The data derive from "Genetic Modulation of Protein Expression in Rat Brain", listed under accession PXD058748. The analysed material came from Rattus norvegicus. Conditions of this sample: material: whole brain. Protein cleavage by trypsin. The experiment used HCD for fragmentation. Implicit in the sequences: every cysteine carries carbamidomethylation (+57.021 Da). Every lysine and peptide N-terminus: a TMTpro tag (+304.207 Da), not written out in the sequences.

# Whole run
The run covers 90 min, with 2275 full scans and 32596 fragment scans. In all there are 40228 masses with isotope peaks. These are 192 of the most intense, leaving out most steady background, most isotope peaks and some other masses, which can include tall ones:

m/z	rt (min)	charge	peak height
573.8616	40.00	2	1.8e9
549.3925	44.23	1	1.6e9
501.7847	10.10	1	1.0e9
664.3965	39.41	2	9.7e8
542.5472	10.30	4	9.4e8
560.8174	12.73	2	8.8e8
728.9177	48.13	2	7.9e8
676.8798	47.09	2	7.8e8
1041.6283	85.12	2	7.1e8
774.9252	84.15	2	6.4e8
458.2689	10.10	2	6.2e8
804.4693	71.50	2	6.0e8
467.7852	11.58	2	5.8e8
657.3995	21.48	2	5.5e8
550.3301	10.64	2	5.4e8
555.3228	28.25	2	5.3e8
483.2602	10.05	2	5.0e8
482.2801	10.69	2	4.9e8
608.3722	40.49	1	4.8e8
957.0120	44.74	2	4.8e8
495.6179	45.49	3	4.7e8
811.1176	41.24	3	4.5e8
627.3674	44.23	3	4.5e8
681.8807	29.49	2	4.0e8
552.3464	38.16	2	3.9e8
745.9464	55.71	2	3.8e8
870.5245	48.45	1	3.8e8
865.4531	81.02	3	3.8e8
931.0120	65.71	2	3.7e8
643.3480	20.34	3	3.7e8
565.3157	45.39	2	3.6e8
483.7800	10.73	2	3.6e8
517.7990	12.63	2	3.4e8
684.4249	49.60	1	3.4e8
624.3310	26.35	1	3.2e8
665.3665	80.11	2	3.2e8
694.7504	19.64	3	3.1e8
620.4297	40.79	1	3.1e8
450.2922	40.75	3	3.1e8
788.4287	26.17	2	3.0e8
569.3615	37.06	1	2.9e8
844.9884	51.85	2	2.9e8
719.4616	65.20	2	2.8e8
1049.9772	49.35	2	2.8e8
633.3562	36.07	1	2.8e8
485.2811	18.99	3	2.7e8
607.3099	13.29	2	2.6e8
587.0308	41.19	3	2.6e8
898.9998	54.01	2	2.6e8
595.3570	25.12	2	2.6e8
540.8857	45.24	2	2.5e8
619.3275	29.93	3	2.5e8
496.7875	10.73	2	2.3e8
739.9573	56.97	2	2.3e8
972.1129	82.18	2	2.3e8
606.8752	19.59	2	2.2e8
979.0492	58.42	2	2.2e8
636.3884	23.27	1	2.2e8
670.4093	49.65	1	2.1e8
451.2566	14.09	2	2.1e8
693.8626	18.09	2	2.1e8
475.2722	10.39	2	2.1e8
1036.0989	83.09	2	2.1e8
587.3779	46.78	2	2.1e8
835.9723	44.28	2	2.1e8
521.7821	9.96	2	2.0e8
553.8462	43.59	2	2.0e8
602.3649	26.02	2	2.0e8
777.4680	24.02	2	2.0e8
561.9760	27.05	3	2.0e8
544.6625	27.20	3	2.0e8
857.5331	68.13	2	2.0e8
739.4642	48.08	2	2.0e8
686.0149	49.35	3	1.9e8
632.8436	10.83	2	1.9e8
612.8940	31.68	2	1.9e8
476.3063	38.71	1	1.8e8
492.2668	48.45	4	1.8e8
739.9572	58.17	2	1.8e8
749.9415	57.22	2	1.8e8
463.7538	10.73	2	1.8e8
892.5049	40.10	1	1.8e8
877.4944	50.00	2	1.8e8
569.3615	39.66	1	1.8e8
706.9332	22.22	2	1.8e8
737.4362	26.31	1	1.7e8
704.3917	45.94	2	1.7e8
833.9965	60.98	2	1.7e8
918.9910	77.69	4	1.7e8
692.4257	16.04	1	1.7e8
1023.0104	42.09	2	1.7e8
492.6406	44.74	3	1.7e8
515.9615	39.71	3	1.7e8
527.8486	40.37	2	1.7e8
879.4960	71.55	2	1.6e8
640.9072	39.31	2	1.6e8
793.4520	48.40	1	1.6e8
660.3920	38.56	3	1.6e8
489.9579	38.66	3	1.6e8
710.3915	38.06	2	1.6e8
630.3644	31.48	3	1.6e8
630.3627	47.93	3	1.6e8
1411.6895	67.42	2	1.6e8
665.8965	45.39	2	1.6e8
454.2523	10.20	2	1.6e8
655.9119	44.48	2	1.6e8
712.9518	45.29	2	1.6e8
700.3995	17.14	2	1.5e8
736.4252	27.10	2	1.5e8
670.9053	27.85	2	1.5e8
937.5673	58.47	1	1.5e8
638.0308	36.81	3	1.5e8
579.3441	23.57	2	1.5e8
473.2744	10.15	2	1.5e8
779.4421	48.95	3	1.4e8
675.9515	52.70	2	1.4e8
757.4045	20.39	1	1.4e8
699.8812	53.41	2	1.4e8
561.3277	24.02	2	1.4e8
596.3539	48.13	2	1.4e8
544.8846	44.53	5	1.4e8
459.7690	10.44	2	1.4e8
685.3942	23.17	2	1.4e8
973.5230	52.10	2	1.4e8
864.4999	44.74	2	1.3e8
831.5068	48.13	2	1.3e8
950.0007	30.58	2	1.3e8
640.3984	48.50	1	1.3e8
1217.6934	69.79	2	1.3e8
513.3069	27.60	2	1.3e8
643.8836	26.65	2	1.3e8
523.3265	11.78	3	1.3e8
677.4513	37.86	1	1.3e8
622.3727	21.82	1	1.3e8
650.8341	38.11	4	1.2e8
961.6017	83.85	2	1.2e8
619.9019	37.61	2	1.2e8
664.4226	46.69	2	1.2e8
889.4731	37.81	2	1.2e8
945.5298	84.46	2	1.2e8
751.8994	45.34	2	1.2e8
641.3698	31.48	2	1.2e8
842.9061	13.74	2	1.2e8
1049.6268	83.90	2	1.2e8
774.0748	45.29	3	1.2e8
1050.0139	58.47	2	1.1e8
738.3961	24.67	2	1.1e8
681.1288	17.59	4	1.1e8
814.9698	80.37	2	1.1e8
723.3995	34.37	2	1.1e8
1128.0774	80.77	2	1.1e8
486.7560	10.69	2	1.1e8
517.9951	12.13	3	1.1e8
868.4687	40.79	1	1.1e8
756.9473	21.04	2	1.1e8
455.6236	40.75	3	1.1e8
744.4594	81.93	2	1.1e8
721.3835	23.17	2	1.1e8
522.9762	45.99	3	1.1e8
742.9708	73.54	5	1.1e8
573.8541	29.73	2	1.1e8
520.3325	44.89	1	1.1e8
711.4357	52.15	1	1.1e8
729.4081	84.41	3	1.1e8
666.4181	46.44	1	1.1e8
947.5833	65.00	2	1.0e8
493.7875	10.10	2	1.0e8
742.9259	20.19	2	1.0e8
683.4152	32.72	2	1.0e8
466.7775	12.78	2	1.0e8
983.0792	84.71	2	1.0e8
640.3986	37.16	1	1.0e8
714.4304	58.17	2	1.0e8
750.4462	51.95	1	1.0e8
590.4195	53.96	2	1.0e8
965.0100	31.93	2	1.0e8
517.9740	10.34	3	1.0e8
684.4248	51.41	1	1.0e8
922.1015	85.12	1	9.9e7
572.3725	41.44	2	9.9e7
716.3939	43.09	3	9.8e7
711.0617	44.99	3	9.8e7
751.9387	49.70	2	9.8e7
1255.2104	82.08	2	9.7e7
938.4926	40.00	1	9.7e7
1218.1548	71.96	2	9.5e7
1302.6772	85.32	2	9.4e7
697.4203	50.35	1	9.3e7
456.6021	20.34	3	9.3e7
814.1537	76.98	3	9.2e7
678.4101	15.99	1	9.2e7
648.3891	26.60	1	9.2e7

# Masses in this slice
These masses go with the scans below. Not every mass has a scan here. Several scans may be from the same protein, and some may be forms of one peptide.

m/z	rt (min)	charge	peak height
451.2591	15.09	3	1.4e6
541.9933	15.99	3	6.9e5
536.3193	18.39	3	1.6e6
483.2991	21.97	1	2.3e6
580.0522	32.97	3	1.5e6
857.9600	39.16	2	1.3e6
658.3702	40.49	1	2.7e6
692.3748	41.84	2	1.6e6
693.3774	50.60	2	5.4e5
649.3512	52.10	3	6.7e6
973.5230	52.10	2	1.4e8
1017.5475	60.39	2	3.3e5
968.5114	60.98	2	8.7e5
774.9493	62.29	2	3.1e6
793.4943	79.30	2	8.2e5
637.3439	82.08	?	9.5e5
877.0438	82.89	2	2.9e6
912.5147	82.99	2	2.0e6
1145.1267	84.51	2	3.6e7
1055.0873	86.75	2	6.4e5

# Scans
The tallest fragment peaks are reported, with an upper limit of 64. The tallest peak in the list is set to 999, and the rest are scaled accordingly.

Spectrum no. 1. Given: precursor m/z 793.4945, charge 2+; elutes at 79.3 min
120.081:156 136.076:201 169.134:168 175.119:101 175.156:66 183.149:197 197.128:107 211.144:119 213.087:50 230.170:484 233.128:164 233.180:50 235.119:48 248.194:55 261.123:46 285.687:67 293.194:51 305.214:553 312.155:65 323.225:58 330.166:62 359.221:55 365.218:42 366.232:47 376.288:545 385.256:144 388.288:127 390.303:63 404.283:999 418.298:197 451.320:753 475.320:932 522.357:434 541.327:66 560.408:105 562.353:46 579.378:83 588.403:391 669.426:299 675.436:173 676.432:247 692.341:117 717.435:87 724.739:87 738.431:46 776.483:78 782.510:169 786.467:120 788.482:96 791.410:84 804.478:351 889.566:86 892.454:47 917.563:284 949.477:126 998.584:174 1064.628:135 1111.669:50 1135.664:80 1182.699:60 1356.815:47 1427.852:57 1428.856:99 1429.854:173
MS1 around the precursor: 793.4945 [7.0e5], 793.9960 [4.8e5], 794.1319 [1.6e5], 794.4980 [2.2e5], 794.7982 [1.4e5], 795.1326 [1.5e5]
Leading candidate: VAISELFAK
Certainty: 99%
Protein: Nucleolin (Ncl, P13383)
Peak labels: 120.08 -> immonium F, 305.21 -> whole tag, 312.16 -> int ISE-H2O, 330.17 -> int ISE, 376.29 -> a1, 404.28 -> b1, 451.32 -> y1, 475.32 -> b2, 522.36 -> y2, 560.41 -> a3, 588.40 -> b3, 669.43 -> y3, 675.44 -> b4, 776.48 -> a5, 782.51 -> y4, 786.47 -> b5-H2O, 804.48 -> b5, 889.57 -> a6, 917.56 -> b6, 998.58 -> y6, 1064.63 -> b7, 1111.67 -> y7, 1135.66 -> b8, 1182.70 -> y8

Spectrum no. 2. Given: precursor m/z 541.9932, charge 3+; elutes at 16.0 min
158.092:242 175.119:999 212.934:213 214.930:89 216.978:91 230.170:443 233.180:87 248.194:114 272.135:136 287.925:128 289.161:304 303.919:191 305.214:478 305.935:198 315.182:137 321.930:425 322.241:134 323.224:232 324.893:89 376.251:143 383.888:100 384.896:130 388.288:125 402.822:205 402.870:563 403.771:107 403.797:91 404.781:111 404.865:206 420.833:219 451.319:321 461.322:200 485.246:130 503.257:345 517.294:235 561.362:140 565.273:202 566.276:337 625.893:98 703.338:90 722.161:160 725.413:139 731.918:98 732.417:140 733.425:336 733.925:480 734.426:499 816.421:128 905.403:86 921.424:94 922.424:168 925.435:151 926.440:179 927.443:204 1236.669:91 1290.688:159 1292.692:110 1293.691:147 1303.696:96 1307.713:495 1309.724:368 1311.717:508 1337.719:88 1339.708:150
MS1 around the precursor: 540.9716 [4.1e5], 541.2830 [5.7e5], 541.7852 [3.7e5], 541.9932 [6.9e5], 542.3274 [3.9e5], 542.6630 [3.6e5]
Leading candidate: AKLAEQAER
Certainty: 99%
Protein: 14-3-3 protein zeta/delta (Ywhaz, P63102) (or a close relative)
Peak labels: 158.09 -> y1-NH3, 175.12 -> y1, 305.21 -> whole tag, 376.25 -> b1, 404.78 -> b2 2+, 461.32 -> b3 2+, 485.25 -> y4-H2O, 503.26 -> y4, 561.36 -> b5 2+, 703.34 -> y6, 816.42 -> y7

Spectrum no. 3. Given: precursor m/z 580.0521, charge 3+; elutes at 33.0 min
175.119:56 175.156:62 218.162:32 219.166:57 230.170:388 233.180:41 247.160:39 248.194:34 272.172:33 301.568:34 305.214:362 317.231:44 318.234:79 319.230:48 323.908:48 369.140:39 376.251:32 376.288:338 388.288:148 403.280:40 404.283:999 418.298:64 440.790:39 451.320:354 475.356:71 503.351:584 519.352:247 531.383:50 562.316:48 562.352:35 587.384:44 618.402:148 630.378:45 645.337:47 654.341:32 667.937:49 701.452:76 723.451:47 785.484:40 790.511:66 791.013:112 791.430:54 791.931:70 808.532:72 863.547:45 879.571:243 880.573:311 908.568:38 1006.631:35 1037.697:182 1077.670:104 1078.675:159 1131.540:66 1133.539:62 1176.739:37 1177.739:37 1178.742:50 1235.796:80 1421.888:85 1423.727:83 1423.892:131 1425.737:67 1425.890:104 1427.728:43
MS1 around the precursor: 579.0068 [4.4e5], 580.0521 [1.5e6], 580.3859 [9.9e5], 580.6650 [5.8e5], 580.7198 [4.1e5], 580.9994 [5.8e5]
Leading candidate: VVPTPGKK
Certainty: 95%
Protein: Nucleolin (Ncl, P13383)
Peak labels: 305.21 -> whole tag, 376.29 -> a1, 404.28 -> b1, 451.32 -> y1, 475.36 -> a2, 503.35 -> b2, 519.35 -> y4 2+, 587.38 -> int PGK, 618.40 -> y6 2+, 667.94 -> y7 2+, 701.45 -> b4, 785.48 -> int PTPGK, 1037.70 -> y4, 1235.80 -> y6

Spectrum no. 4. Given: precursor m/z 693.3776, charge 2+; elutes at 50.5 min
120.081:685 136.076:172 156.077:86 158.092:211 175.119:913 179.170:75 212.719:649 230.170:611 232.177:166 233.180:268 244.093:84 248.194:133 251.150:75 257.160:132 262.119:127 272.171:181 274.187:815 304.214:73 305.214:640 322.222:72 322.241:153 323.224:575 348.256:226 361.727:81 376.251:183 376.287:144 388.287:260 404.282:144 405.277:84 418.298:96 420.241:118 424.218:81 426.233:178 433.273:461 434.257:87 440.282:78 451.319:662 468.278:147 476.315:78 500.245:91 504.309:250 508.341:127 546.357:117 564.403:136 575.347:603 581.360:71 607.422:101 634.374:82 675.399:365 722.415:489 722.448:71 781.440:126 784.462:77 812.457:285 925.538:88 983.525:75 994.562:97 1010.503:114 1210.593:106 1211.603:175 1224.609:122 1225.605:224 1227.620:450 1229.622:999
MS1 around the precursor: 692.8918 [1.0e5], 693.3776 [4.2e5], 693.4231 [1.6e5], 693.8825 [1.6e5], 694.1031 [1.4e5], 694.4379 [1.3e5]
Leading candidate: AGAAFFNEVR
Certainty: 99%
Protein: Iron-sulfur clusters transporter ABCB7, mitochondrial (Abcb7, Q704E8)
Peak labels: 120.08 -> immonium F, 158.09 -> y1-NH3, 175.12 -> y1, 257.16 -> y2-NH3, 274.19 -> y2, 305.21 -> whole tag, 348.26 -> a1, 376.25 -> b1, 405.28 -> a2, 433.27 -> b2, 476.32 -> a3, 500.25 -> y4-NH3, 504.31 -> b3, 575.35 -> b4, 722.42 -> b5, 983.53 -> b7, 1010.50 -> y9

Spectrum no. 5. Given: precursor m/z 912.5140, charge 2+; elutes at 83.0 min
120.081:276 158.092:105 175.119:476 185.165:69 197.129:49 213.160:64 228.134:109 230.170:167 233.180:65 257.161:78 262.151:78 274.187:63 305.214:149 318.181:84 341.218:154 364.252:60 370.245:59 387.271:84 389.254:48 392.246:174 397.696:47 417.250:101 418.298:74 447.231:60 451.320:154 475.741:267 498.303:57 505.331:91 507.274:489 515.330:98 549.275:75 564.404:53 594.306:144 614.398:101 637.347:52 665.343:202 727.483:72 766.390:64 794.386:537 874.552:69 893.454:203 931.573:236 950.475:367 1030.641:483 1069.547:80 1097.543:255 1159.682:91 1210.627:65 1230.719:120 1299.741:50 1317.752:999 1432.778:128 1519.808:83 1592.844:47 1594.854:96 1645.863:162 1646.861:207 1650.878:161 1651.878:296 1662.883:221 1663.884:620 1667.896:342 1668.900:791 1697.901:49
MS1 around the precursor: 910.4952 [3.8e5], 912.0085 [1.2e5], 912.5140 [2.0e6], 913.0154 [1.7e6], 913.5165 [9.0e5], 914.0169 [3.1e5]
Leading candidate: SDSAEVGFIVQLVR
Certainty: 99%
Protein: non-specific serine/threonine protein kinase (Mast3, A0A8I6A5R8)
Peak labels: 120.08 -> immonium F, 158.09 -> y1-NH3, 175.12 -> y1, 185.17 -> int IV-CO, 213.16 -> int IV, 228.13 -> int VQ, 257.16 -> y2-NH3, 274.19 -> y2, 305.21 -> whole tag, 318.18 -> int GFI, 341.22 -> int IVQ, 364.25 -> a1, 370.25 -> y3-NH3, 387.27 -> y3, 392.25 -> b1, 417.25 -> int VGFI, 498.30 -> y4-NH3, 507.27 -> b2, 515.33 -> y4, 594.31 -> b3, 614.40 -> y5, 637.35 -> a4, 665.34 -> b4, 727.48 -> y6, 766.39 -> a5, 794.39 -> b5, 874.55 -> y7, 893.45 -> b6, 931.57 -> y8, 950.48 -> b7, 1030.64 -> y9, 1069.55 -> a8, 1097.54 -> b8, 1159.68 -> y10, 1210.63 -> b9, 1230.72 -> y11, 1299.74 -> y12-H2O, 1317.75 -> y12, 1432.78 -> y13

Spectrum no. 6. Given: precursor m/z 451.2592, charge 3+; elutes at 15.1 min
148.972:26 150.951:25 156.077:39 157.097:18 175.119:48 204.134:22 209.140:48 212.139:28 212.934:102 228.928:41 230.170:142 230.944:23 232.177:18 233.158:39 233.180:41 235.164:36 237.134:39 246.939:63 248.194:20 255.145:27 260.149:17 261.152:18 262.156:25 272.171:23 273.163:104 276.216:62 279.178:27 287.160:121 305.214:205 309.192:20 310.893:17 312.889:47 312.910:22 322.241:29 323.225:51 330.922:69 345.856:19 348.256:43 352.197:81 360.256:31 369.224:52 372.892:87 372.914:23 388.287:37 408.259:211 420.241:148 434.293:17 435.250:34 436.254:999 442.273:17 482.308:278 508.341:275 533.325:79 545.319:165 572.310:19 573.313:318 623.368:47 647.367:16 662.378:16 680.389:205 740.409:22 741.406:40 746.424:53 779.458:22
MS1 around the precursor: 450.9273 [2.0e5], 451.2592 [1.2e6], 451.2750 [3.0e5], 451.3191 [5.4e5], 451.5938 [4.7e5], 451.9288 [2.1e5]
Leading candidate: MHVGDGK
Certainty: 99%
Protein: Metabotropic glutamate receptor 5 (Grm5, P31424) (or a close relative)
Peak labels: 157.10 -> int VG, 209.14 -> int HV-CO, 237.13 -> int HV, 287.16 -> b2 2+, 305.21 -> whole tag, 408.26 -> a1, 434.29 -> y1-NH3, 436.25 -> b1, 508.34 -> y2, 545.32 -> a2, 573.31 -> b2, 623.37 -> y3, 662.38 -> y4-H2O, 680.39 -> y4, 779.46 -> y5

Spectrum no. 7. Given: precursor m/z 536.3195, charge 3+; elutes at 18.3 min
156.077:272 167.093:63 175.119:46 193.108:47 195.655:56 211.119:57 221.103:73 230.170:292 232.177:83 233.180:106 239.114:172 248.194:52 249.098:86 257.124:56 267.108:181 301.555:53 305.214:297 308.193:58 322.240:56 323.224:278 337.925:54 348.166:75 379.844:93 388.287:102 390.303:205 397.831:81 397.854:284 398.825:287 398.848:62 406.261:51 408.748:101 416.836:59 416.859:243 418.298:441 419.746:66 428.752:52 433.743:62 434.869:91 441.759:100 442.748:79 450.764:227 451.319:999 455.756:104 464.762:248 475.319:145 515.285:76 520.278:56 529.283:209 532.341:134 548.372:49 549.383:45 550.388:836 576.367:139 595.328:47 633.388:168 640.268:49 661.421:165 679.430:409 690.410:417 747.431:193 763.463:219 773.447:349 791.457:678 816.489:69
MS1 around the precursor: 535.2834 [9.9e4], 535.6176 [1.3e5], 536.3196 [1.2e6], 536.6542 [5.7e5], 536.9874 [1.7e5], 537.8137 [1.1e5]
Leading candidate: LGTGGTHEVK
Certainty: 99%
Protein: non-specific serine/threonine protein kinase (Mast3, A0A8I6A5R8)
Peak labels: 211.12 -> int TH-CO, 221.10 -> int TH-H2O, 239.11 -> int TH, 249.10 -> int HE-H2O, 267.11 -> int HE, 305.21 -> whole tag, 390.30 -> a1, 408.75 -> y4 2+, 418.30 -> b1, 451.32 -> y1, 455.76 -> b7-H2O 2+, 464.76 -> b7 2+, 475.32 -> b2, 520.28 -> b8-H2O 2+, 529.28 -> b8 2+, 548.37 -> a3, 550.39 -> y2, 576.37 -> b3, 595.33 -> y9 2+, 633.39 -> b4, 661.42 -> y3-H2O, 679.43 -> y3, 690.41 -> b5, 763.46 -> a6, 773.45 -> b6-H2O, 791.46 -> b6, 816.49 -> y4

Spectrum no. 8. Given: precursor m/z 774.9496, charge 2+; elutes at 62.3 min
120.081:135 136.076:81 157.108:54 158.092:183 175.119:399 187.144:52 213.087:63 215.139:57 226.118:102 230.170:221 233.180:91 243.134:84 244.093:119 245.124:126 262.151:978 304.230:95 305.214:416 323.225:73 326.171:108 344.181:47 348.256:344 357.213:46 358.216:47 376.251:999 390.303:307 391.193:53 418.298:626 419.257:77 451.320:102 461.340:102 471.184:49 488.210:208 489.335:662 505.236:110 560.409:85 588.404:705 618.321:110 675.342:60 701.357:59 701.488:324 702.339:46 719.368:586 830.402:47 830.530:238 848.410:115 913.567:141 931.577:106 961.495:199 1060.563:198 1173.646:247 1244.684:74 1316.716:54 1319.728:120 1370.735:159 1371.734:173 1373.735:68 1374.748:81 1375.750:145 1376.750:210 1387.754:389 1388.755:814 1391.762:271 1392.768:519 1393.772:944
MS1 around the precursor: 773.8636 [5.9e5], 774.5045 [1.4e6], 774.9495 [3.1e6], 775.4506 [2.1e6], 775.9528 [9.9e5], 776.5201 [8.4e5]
Leading candidate: ALVLETLNESR
Certainty: 99%
Protein: RUS family member 1 (Rusf1, Q499P8)
Peak labels: 157.11 -> y1-H2O, 158.09 -> y1-NH3, 175.12 -> y1, 187.14 -> int TL-CO, 215.14 -> int TL, 243.13 -> int LE, 244.09 -> int NE, 245.12 -> y2-NH3, 262.15 -> y2, 305.21 -> whole tag, 326.17 -> int LET-H2O, 344.18 -> int LET, 348.26 -> a1, 376.25 -> b1, 391.19 -> y3, 461.34 -> a2, 488.21 -> y4-NH3, 489.34 -> b2, 505.24 -> y4, 560.41 -> a3, 588.40 -> b3, 618.32 -> y5, 701.36 -> y6-H2O, 701.49 -> b4, 702.34 -> y6-NH3, 719.37 -> y6, 830.40 -> y7-H2O, 830.53 -> b5, 848.41 -> y7, 913.57 -> b6-H2O, 931.58 -> b6, 961.50 -> y8, 1060.56 -> y9, 1173.65 -> y10

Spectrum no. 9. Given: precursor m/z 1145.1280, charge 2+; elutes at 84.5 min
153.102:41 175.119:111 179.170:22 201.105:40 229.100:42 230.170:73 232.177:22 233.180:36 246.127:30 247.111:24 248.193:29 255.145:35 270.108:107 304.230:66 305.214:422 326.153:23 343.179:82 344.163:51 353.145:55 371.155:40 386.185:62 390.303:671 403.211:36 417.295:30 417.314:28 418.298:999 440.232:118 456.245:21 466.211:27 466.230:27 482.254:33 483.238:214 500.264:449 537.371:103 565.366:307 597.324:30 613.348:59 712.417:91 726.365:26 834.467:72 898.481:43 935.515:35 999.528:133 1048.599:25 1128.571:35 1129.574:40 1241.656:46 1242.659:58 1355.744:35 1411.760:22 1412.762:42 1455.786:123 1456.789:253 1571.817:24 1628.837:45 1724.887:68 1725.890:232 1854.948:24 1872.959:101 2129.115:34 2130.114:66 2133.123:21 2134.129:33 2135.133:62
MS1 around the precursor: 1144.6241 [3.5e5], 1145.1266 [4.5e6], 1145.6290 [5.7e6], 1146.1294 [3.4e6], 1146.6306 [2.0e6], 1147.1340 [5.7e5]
Leading candidate: IFPGDTILETGEVIPPMR
Certainty: 99%
Protein: NADH dehydrogenase [ubiquinone] 1 beta subcomplex subunit 6 (Ndufb6, A6IIR1)
Peak labels: 175.12 -> y1, 201.11 -> int PM-CO, 229.10 -> int PM, 270.11 -> int PGD, 305.21 -> whole tag, 326.15 -> int PPM, 371.16 -> int PGDT, 386.19 -> y3-NH3, 390.30 -> a1, 403.21 -> y3, 418.30 -> b1, 482.25 -> y4-H2O, 483.24 -> y4-NH3, 500.26 -> y4, 537.37 -> a2, 565.37 -> b2, 597.32 -> int PGDTIL, 613.35 -> y5, 712.42 -> y6, 834.47 -> b5, 898.48 -> y8, 935.52 -> b6, 999.53 -> y9, 1048.60 -> b7, 1128.57 -> y10, 1129.57 -> y10 iso1, 1241.66 -> y11, 1242.66 -> y11 iso1, 1455.79 -> y13, 1724.89 -> y16

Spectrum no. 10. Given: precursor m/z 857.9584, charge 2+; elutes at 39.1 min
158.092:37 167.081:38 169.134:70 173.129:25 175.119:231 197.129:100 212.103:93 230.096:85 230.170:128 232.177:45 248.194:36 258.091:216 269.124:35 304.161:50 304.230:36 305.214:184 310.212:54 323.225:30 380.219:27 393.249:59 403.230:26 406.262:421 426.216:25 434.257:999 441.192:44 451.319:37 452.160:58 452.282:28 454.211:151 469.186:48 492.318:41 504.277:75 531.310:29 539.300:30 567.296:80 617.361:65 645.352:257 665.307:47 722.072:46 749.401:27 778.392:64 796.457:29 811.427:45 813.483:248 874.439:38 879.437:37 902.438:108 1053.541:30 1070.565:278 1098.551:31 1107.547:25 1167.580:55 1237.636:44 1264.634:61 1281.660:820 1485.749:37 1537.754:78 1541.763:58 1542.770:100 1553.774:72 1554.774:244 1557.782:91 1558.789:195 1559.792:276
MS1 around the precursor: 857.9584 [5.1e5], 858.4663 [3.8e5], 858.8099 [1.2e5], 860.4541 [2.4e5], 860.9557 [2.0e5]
Leading candidate: EPNPCPVITVER
Certainty: 99%
Protein: AP2-associated protein kinase 1 (Aak1, A0A8I6A6D5)
Peak labels: 158.09 -> y1-NH3, 169.13 -> int PV-CO, 175.12 -> y1, 197.13 -> int PV, 212.10 -> int PN, 230.10 -> int PC-CO, 258.09 -> int PC, 304.16 -> y2, 305.21 -> whole tag, 310.21 -> int PVI, 403.23 -> y3, 406.26 -> a1, 434.26 -> b1, 454.21 -> int PCPV, 469.19 -> int PNPC, 504.28 -> y4, 531.31 -> b2, 567.30 -> int PCPVI, 617.36 -> y5, 645.35 -> b3, 665.31 -> int PNPCPV, 796.46 -> y7-NH3, 813.48 -> y7, 874.44 -> a5, 902.44 -> b5, 1053.54 -> y9-NH3, 1070.57 -> y9, 1098.55 -> b7, 1167.58 -> y10-NH3, 1264.63 -> y11-NH3, 1281.66 -> y11

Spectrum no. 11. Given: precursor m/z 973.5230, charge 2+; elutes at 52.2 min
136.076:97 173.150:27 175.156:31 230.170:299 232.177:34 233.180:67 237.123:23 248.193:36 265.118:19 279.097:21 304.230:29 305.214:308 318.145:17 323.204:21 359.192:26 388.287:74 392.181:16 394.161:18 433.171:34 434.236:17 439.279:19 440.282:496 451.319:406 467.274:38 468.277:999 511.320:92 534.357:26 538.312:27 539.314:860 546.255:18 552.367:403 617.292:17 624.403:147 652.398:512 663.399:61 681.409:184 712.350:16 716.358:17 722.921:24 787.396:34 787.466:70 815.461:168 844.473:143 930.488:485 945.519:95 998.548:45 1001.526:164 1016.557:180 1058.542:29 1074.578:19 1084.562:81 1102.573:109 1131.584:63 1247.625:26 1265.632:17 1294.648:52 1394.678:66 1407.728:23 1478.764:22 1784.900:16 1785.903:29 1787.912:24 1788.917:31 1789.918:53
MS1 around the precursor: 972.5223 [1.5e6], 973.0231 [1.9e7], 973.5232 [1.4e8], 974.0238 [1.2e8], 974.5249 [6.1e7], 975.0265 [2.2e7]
Leading candidate: YALYDATYETK
Certainty: 99%
Protein: Cofilin-1 (Cfl1, P45592)
Peak labels: 136.08 -> immonium Y, 237.12 -> int TY-CO, 265.12 -> int TY, 279.10 -> int YD, 305.21 -> whole tag, 392.18 -> int LYD, 394.16 -> int TYE, 440.28 -> a1, 451.32 -> y1, 468.28 -> b1, 511.32 -> a2, 534.36 -> y2-H2O, 539.31 -> b2, 552.37 -> y2, 624.40 -> a3, 652.40 -> b3, 663.40 -> y3-H2O, 681.41 -> y3, 787.47 -> a4, 815.46 -> b4, 844.47 -> y4, 930.49 -> b5, 945.52 -> y5, 998.55 -> y6-H2O, 1001.53 -> b6, 1016.56 -> y6, 1074.58 -> a7, 1084.56 -> b7-H2O, 1102.57 -> b7, 1131.58 -> y7, 1247.63 -> b8-H2O, 1265.63 -> b8, 1294.65 -> y8, 1394.68 -> b9, 1407.73 -> y9, 1478.76 -> y10

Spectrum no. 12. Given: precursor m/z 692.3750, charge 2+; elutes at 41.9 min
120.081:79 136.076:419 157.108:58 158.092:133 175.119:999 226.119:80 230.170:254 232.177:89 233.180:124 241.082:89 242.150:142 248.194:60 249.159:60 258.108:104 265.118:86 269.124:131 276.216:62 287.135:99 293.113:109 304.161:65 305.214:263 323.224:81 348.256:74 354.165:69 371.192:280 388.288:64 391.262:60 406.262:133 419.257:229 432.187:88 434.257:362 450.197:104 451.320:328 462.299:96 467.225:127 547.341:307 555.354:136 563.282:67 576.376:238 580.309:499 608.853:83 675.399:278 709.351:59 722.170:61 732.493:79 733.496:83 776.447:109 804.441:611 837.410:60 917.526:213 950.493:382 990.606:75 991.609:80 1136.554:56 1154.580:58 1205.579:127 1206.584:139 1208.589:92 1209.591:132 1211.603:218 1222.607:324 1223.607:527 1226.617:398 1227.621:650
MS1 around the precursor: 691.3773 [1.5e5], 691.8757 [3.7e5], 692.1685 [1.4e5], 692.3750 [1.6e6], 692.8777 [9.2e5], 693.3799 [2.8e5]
Leading candidate: ELQELYER
Certainty: 99%
Protein: Serine/threonine-protein kinase WNK3 (Wnk3, A0A1W2Q671)
Peak labels: 136.08 -> immonium Y, 157.11 -> y1-H2O, 158.09 -> y1-NH3, 175.12 -> y1, 242.15 -> int LQ, 258.11 -> int QE, 265.12 -> int YE-CO, 287.14 -> y2-NH3, 293.11 -> int YE, 304.16 -> y2, 305.21 -> whole tag, 371.19 -> int LQE, 406.26 -> a1, 434.26 -> b1, 450.20 -> y3-NH3, 467.23 -> y3, 547.34 -> b2, 563.28 -> y4-NH3, 580.31 -> y4, 675.40 -> b3, 709.35 -> y5, 776.45 -> a4, 804.44 -> b4, 837.41 -> y6, 917.53 -> b5, 950.49 -> y7

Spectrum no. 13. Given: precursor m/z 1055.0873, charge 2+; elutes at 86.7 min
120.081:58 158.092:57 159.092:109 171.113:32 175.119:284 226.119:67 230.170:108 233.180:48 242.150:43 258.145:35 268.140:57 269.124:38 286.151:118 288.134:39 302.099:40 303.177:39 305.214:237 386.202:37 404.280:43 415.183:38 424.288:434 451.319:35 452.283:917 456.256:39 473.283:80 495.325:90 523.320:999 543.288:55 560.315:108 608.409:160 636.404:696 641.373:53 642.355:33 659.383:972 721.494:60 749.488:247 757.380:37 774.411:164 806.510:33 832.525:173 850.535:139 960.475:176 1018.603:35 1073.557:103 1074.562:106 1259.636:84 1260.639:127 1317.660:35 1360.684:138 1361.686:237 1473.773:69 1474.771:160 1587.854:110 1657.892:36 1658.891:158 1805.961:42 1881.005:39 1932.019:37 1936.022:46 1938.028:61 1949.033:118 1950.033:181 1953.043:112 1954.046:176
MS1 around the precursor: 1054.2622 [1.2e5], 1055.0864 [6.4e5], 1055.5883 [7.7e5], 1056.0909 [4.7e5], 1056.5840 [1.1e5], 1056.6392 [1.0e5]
Leading candidate: FALITWIGEDVSGLQR
Certainty: 99%
Protein: Coactosin-like protein (Cotl1, B0BNA5)
Peak labels: 120.08 -> immonium F, 158.09 -> y1-NH3, 159.09 -> immonium W, 171.11 -> int IG, 175.12 -> y1, 242.15 -> int LQ, 258.15 -> int SGL, 286.15 -> y2-NH3, 288.13 -> int TW, 302.10 -> int GED, 303.18 -> y2, 305.21 -> whole tag, 386.20 -> int SGLQ, 415.18 -> int IGED, 424.29 -> a1, 452.28 -> b1, 456.26 -> y4-NH3, 473.28 -> y4, 495.33 -> a2, 523.32 -> b2, 543.29 -> y5-NH3, 560.32 -> y5, 608.41 -> a3, 636.40 -> b3, 641.37 -> y6-H2O, 642.36 -> y6-NH3, 659.38 -> y6, 721.49 -> a4, 749.49 -> b4, 757.38 -> y7-NH3, 774.41 -> y7, 832.53 -> b5-H2O, 850.54 -> b5, 960.48 -> y9, 1018.60 -> b6-H2O, 1073.56 -> y10, 1074.56 -> y10 iso1, 1259.64 -> y11, 1260.64 -> y11 iso1, 1360.68 -> y12, 1473.77 -> y13, 1657.89 -> y15

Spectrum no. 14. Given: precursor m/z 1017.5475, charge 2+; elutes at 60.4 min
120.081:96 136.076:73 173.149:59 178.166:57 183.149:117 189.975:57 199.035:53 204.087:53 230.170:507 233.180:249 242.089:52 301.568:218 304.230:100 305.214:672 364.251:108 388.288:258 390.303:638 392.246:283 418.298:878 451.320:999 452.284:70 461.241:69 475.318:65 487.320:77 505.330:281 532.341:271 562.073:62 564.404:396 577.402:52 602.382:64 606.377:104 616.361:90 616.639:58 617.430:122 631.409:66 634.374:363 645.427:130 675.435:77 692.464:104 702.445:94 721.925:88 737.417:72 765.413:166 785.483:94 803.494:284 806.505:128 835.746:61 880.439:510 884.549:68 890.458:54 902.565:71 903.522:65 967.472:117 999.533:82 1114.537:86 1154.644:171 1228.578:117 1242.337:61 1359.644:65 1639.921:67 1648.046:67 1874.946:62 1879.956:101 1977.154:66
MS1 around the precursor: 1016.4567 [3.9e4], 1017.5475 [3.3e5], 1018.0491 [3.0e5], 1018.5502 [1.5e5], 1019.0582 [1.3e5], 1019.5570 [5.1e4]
Leading candidate: LSEMDSFNNQLK
Certainty: 99%
Protein: Intersectin 2 (Itsn2, A0A8I6A8K6)
Peak labels: 120.08 -> immonium F, 305.21 -> whole tag, 390.30 -> a1, 418.30 -> b1, 451.32 -> y1, 487.32 -> b2-H2O, 505.33 -> b2, 564.40 -> y2, 606.38 -> a3, 616.36 -> b3-H2O, 634.37 -> b3, 675.44 -> y3-NH3, 692.46 -> y3, 737.42 -> a4, 765.41 -> b4, 806.51 -> y4, 880.44 -> b5, 903.52 -> y5-NH3, 967.47 -> b6, 1114.54 -> b7, 1154.64 -> y7, 1228.58 -> b8

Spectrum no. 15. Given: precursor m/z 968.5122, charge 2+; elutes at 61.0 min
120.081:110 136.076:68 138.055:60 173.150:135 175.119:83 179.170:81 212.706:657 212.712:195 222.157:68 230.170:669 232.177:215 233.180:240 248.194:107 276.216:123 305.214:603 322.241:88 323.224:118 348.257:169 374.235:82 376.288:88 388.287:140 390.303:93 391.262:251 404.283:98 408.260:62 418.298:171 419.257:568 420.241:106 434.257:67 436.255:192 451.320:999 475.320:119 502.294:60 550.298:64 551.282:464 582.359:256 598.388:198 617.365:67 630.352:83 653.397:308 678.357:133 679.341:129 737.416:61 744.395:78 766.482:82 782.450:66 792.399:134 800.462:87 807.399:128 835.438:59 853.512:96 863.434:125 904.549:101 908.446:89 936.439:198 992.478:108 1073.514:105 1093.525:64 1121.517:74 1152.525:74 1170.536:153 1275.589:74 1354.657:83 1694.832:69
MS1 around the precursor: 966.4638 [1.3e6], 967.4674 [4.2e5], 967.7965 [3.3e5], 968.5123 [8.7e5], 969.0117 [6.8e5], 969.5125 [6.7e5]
Leading candidate: MDQQEFSIAMK
Certainty: 99%
Protein: Intersectin 2 (Itsn2, A0A8I6A8K6)
Peak labels: 120.08 -> immonium F, 305.21 -> whole tag, 408.26 -> a1, 436.26 -> b1, 451.32 -> y1, 551.28 -> b2, 582.36 -> y2, 653.40 -> y3, 679.34 -> b3, 766.48 -> y4, 807.40 -> b4, 853.51 -> y5, 908.45 -> a5, 936.44 -> b5, 1152.53 -> b7-H2O, 1170.54 -> b7, 1354.66 -> b9

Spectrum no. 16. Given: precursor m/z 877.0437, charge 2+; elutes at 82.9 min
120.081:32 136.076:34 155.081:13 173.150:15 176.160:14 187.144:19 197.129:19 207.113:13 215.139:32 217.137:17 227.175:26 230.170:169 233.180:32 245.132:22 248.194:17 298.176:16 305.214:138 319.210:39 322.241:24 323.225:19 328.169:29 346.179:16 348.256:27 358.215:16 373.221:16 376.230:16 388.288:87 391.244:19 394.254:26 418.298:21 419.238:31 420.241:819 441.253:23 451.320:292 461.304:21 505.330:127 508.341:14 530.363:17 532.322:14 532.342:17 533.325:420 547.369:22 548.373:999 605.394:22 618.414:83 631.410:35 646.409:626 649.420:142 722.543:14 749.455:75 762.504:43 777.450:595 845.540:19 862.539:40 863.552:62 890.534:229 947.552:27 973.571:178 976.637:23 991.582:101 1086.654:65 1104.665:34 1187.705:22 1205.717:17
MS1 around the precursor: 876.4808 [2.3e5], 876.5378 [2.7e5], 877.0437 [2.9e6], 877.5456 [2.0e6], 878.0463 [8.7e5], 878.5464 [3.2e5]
Leading candidate: DILMITLTPK
Certainty: 99%
Protein: Ig gamma-2C chain C region (P20762)
Peak labels: 187.14 -> int IT-CO, 197.13 -> int IT-H2O, 215.14 -> int IT, 217.14 -> int LM-CO, 227.18 -> int IL, 245.13 -> int LM, 305.21 -> whole tag, 328.17 -> int MIT-H2O, 346.18 -> int MIT, 358.22 -> int ILM, 420.24 -> b1, 451.32 -> y1, 505.33 -> a2, 530.36 -> y2-H2O, 533.33 -> b2, 548.37 -> y2, 618.41 -> a3, 631.41 -> y3-H2O, 646.41 -> b3, 649.42 -> y3, 749.46 -> a4, 762.50 -> y4, 777.45 -> b4, 845.54 -> y5-H2O, 862.54 -> a5, 863.55 -> y5, 890.53 -> b5, 973.57 -> b6-H2O, 976.64 -> y6, 991.58 -> b6, 1086.65 -> b7-H2O, 1104.67 -> b7, 1187.71 -> b8-H2O, 1205.72 -> b8

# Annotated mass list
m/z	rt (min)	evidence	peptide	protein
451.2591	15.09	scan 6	MHVGDGK	Grm5 (or a close relative)
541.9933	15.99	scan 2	AKLAEQAER	Ywhaz (or a close relative)
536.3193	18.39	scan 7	LGTGGTHEVK	Mast3
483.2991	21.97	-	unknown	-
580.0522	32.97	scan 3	VVPTPGKK	Ncl
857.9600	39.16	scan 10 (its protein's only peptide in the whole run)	EPNPCPVITVER	Aak1 (rests on one peptide)
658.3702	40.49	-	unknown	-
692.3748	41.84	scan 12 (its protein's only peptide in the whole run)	ELQELYER	Wnk3 (rests on one peptide)
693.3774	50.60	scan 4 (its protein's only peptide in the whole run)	AGAAFFNEVR	Abcb7 (rests on one peptide)
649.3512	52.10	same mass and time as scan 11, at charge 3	YALYDATYETK	Cfl1
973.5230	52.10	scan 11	YALYDATYETK	Cfl1
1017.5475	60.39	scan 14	LSEMDSFNNQLK	Itsn2
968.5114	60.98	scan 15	MDQQEFSIAMK	Itsn2
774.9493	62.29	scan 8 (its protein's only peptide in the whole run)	ALVLETLNESR	Rusf1 (rests on one peptide)
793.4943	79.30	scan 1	VAISELFAK	Ncl
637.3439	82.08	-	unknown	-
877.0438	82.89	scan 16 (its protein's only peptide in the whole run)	DILMITLTPK	Ig gamma-2C chain C region (P20762) (rests on one peptide)
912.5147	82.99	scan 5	SDSAEVGFIVQLVR	Mast3
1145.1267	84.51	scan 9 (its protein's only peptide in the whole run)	IFPGDTILETGEVIPPMR	Ndufb6 (rests on one peptide)
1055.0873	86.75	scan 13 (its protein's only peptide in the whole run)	FALITWIGEDVSGLQR	Cotl1 (rests on one peptide)

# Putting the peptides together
- Scans 1 and 3: 2 peptides of Nucleolin (Ncl, P13383). These scans cover residues 103-110 and 329-337 of its 713 residues.
- Scans 5 and 7: 2 peptides of non-specific serine/threonine protein kinase (Mast3, A0A8I6A5R8). These scans cover residues 288-301 and 657-666 of its 1330 residues.
- Scans 14 and 15: 2 peptides of Intersectin 2 (Itsn2, A0A8I6A8K6). These scans cover residues 74-84 and 644-655 of its 1716 residues.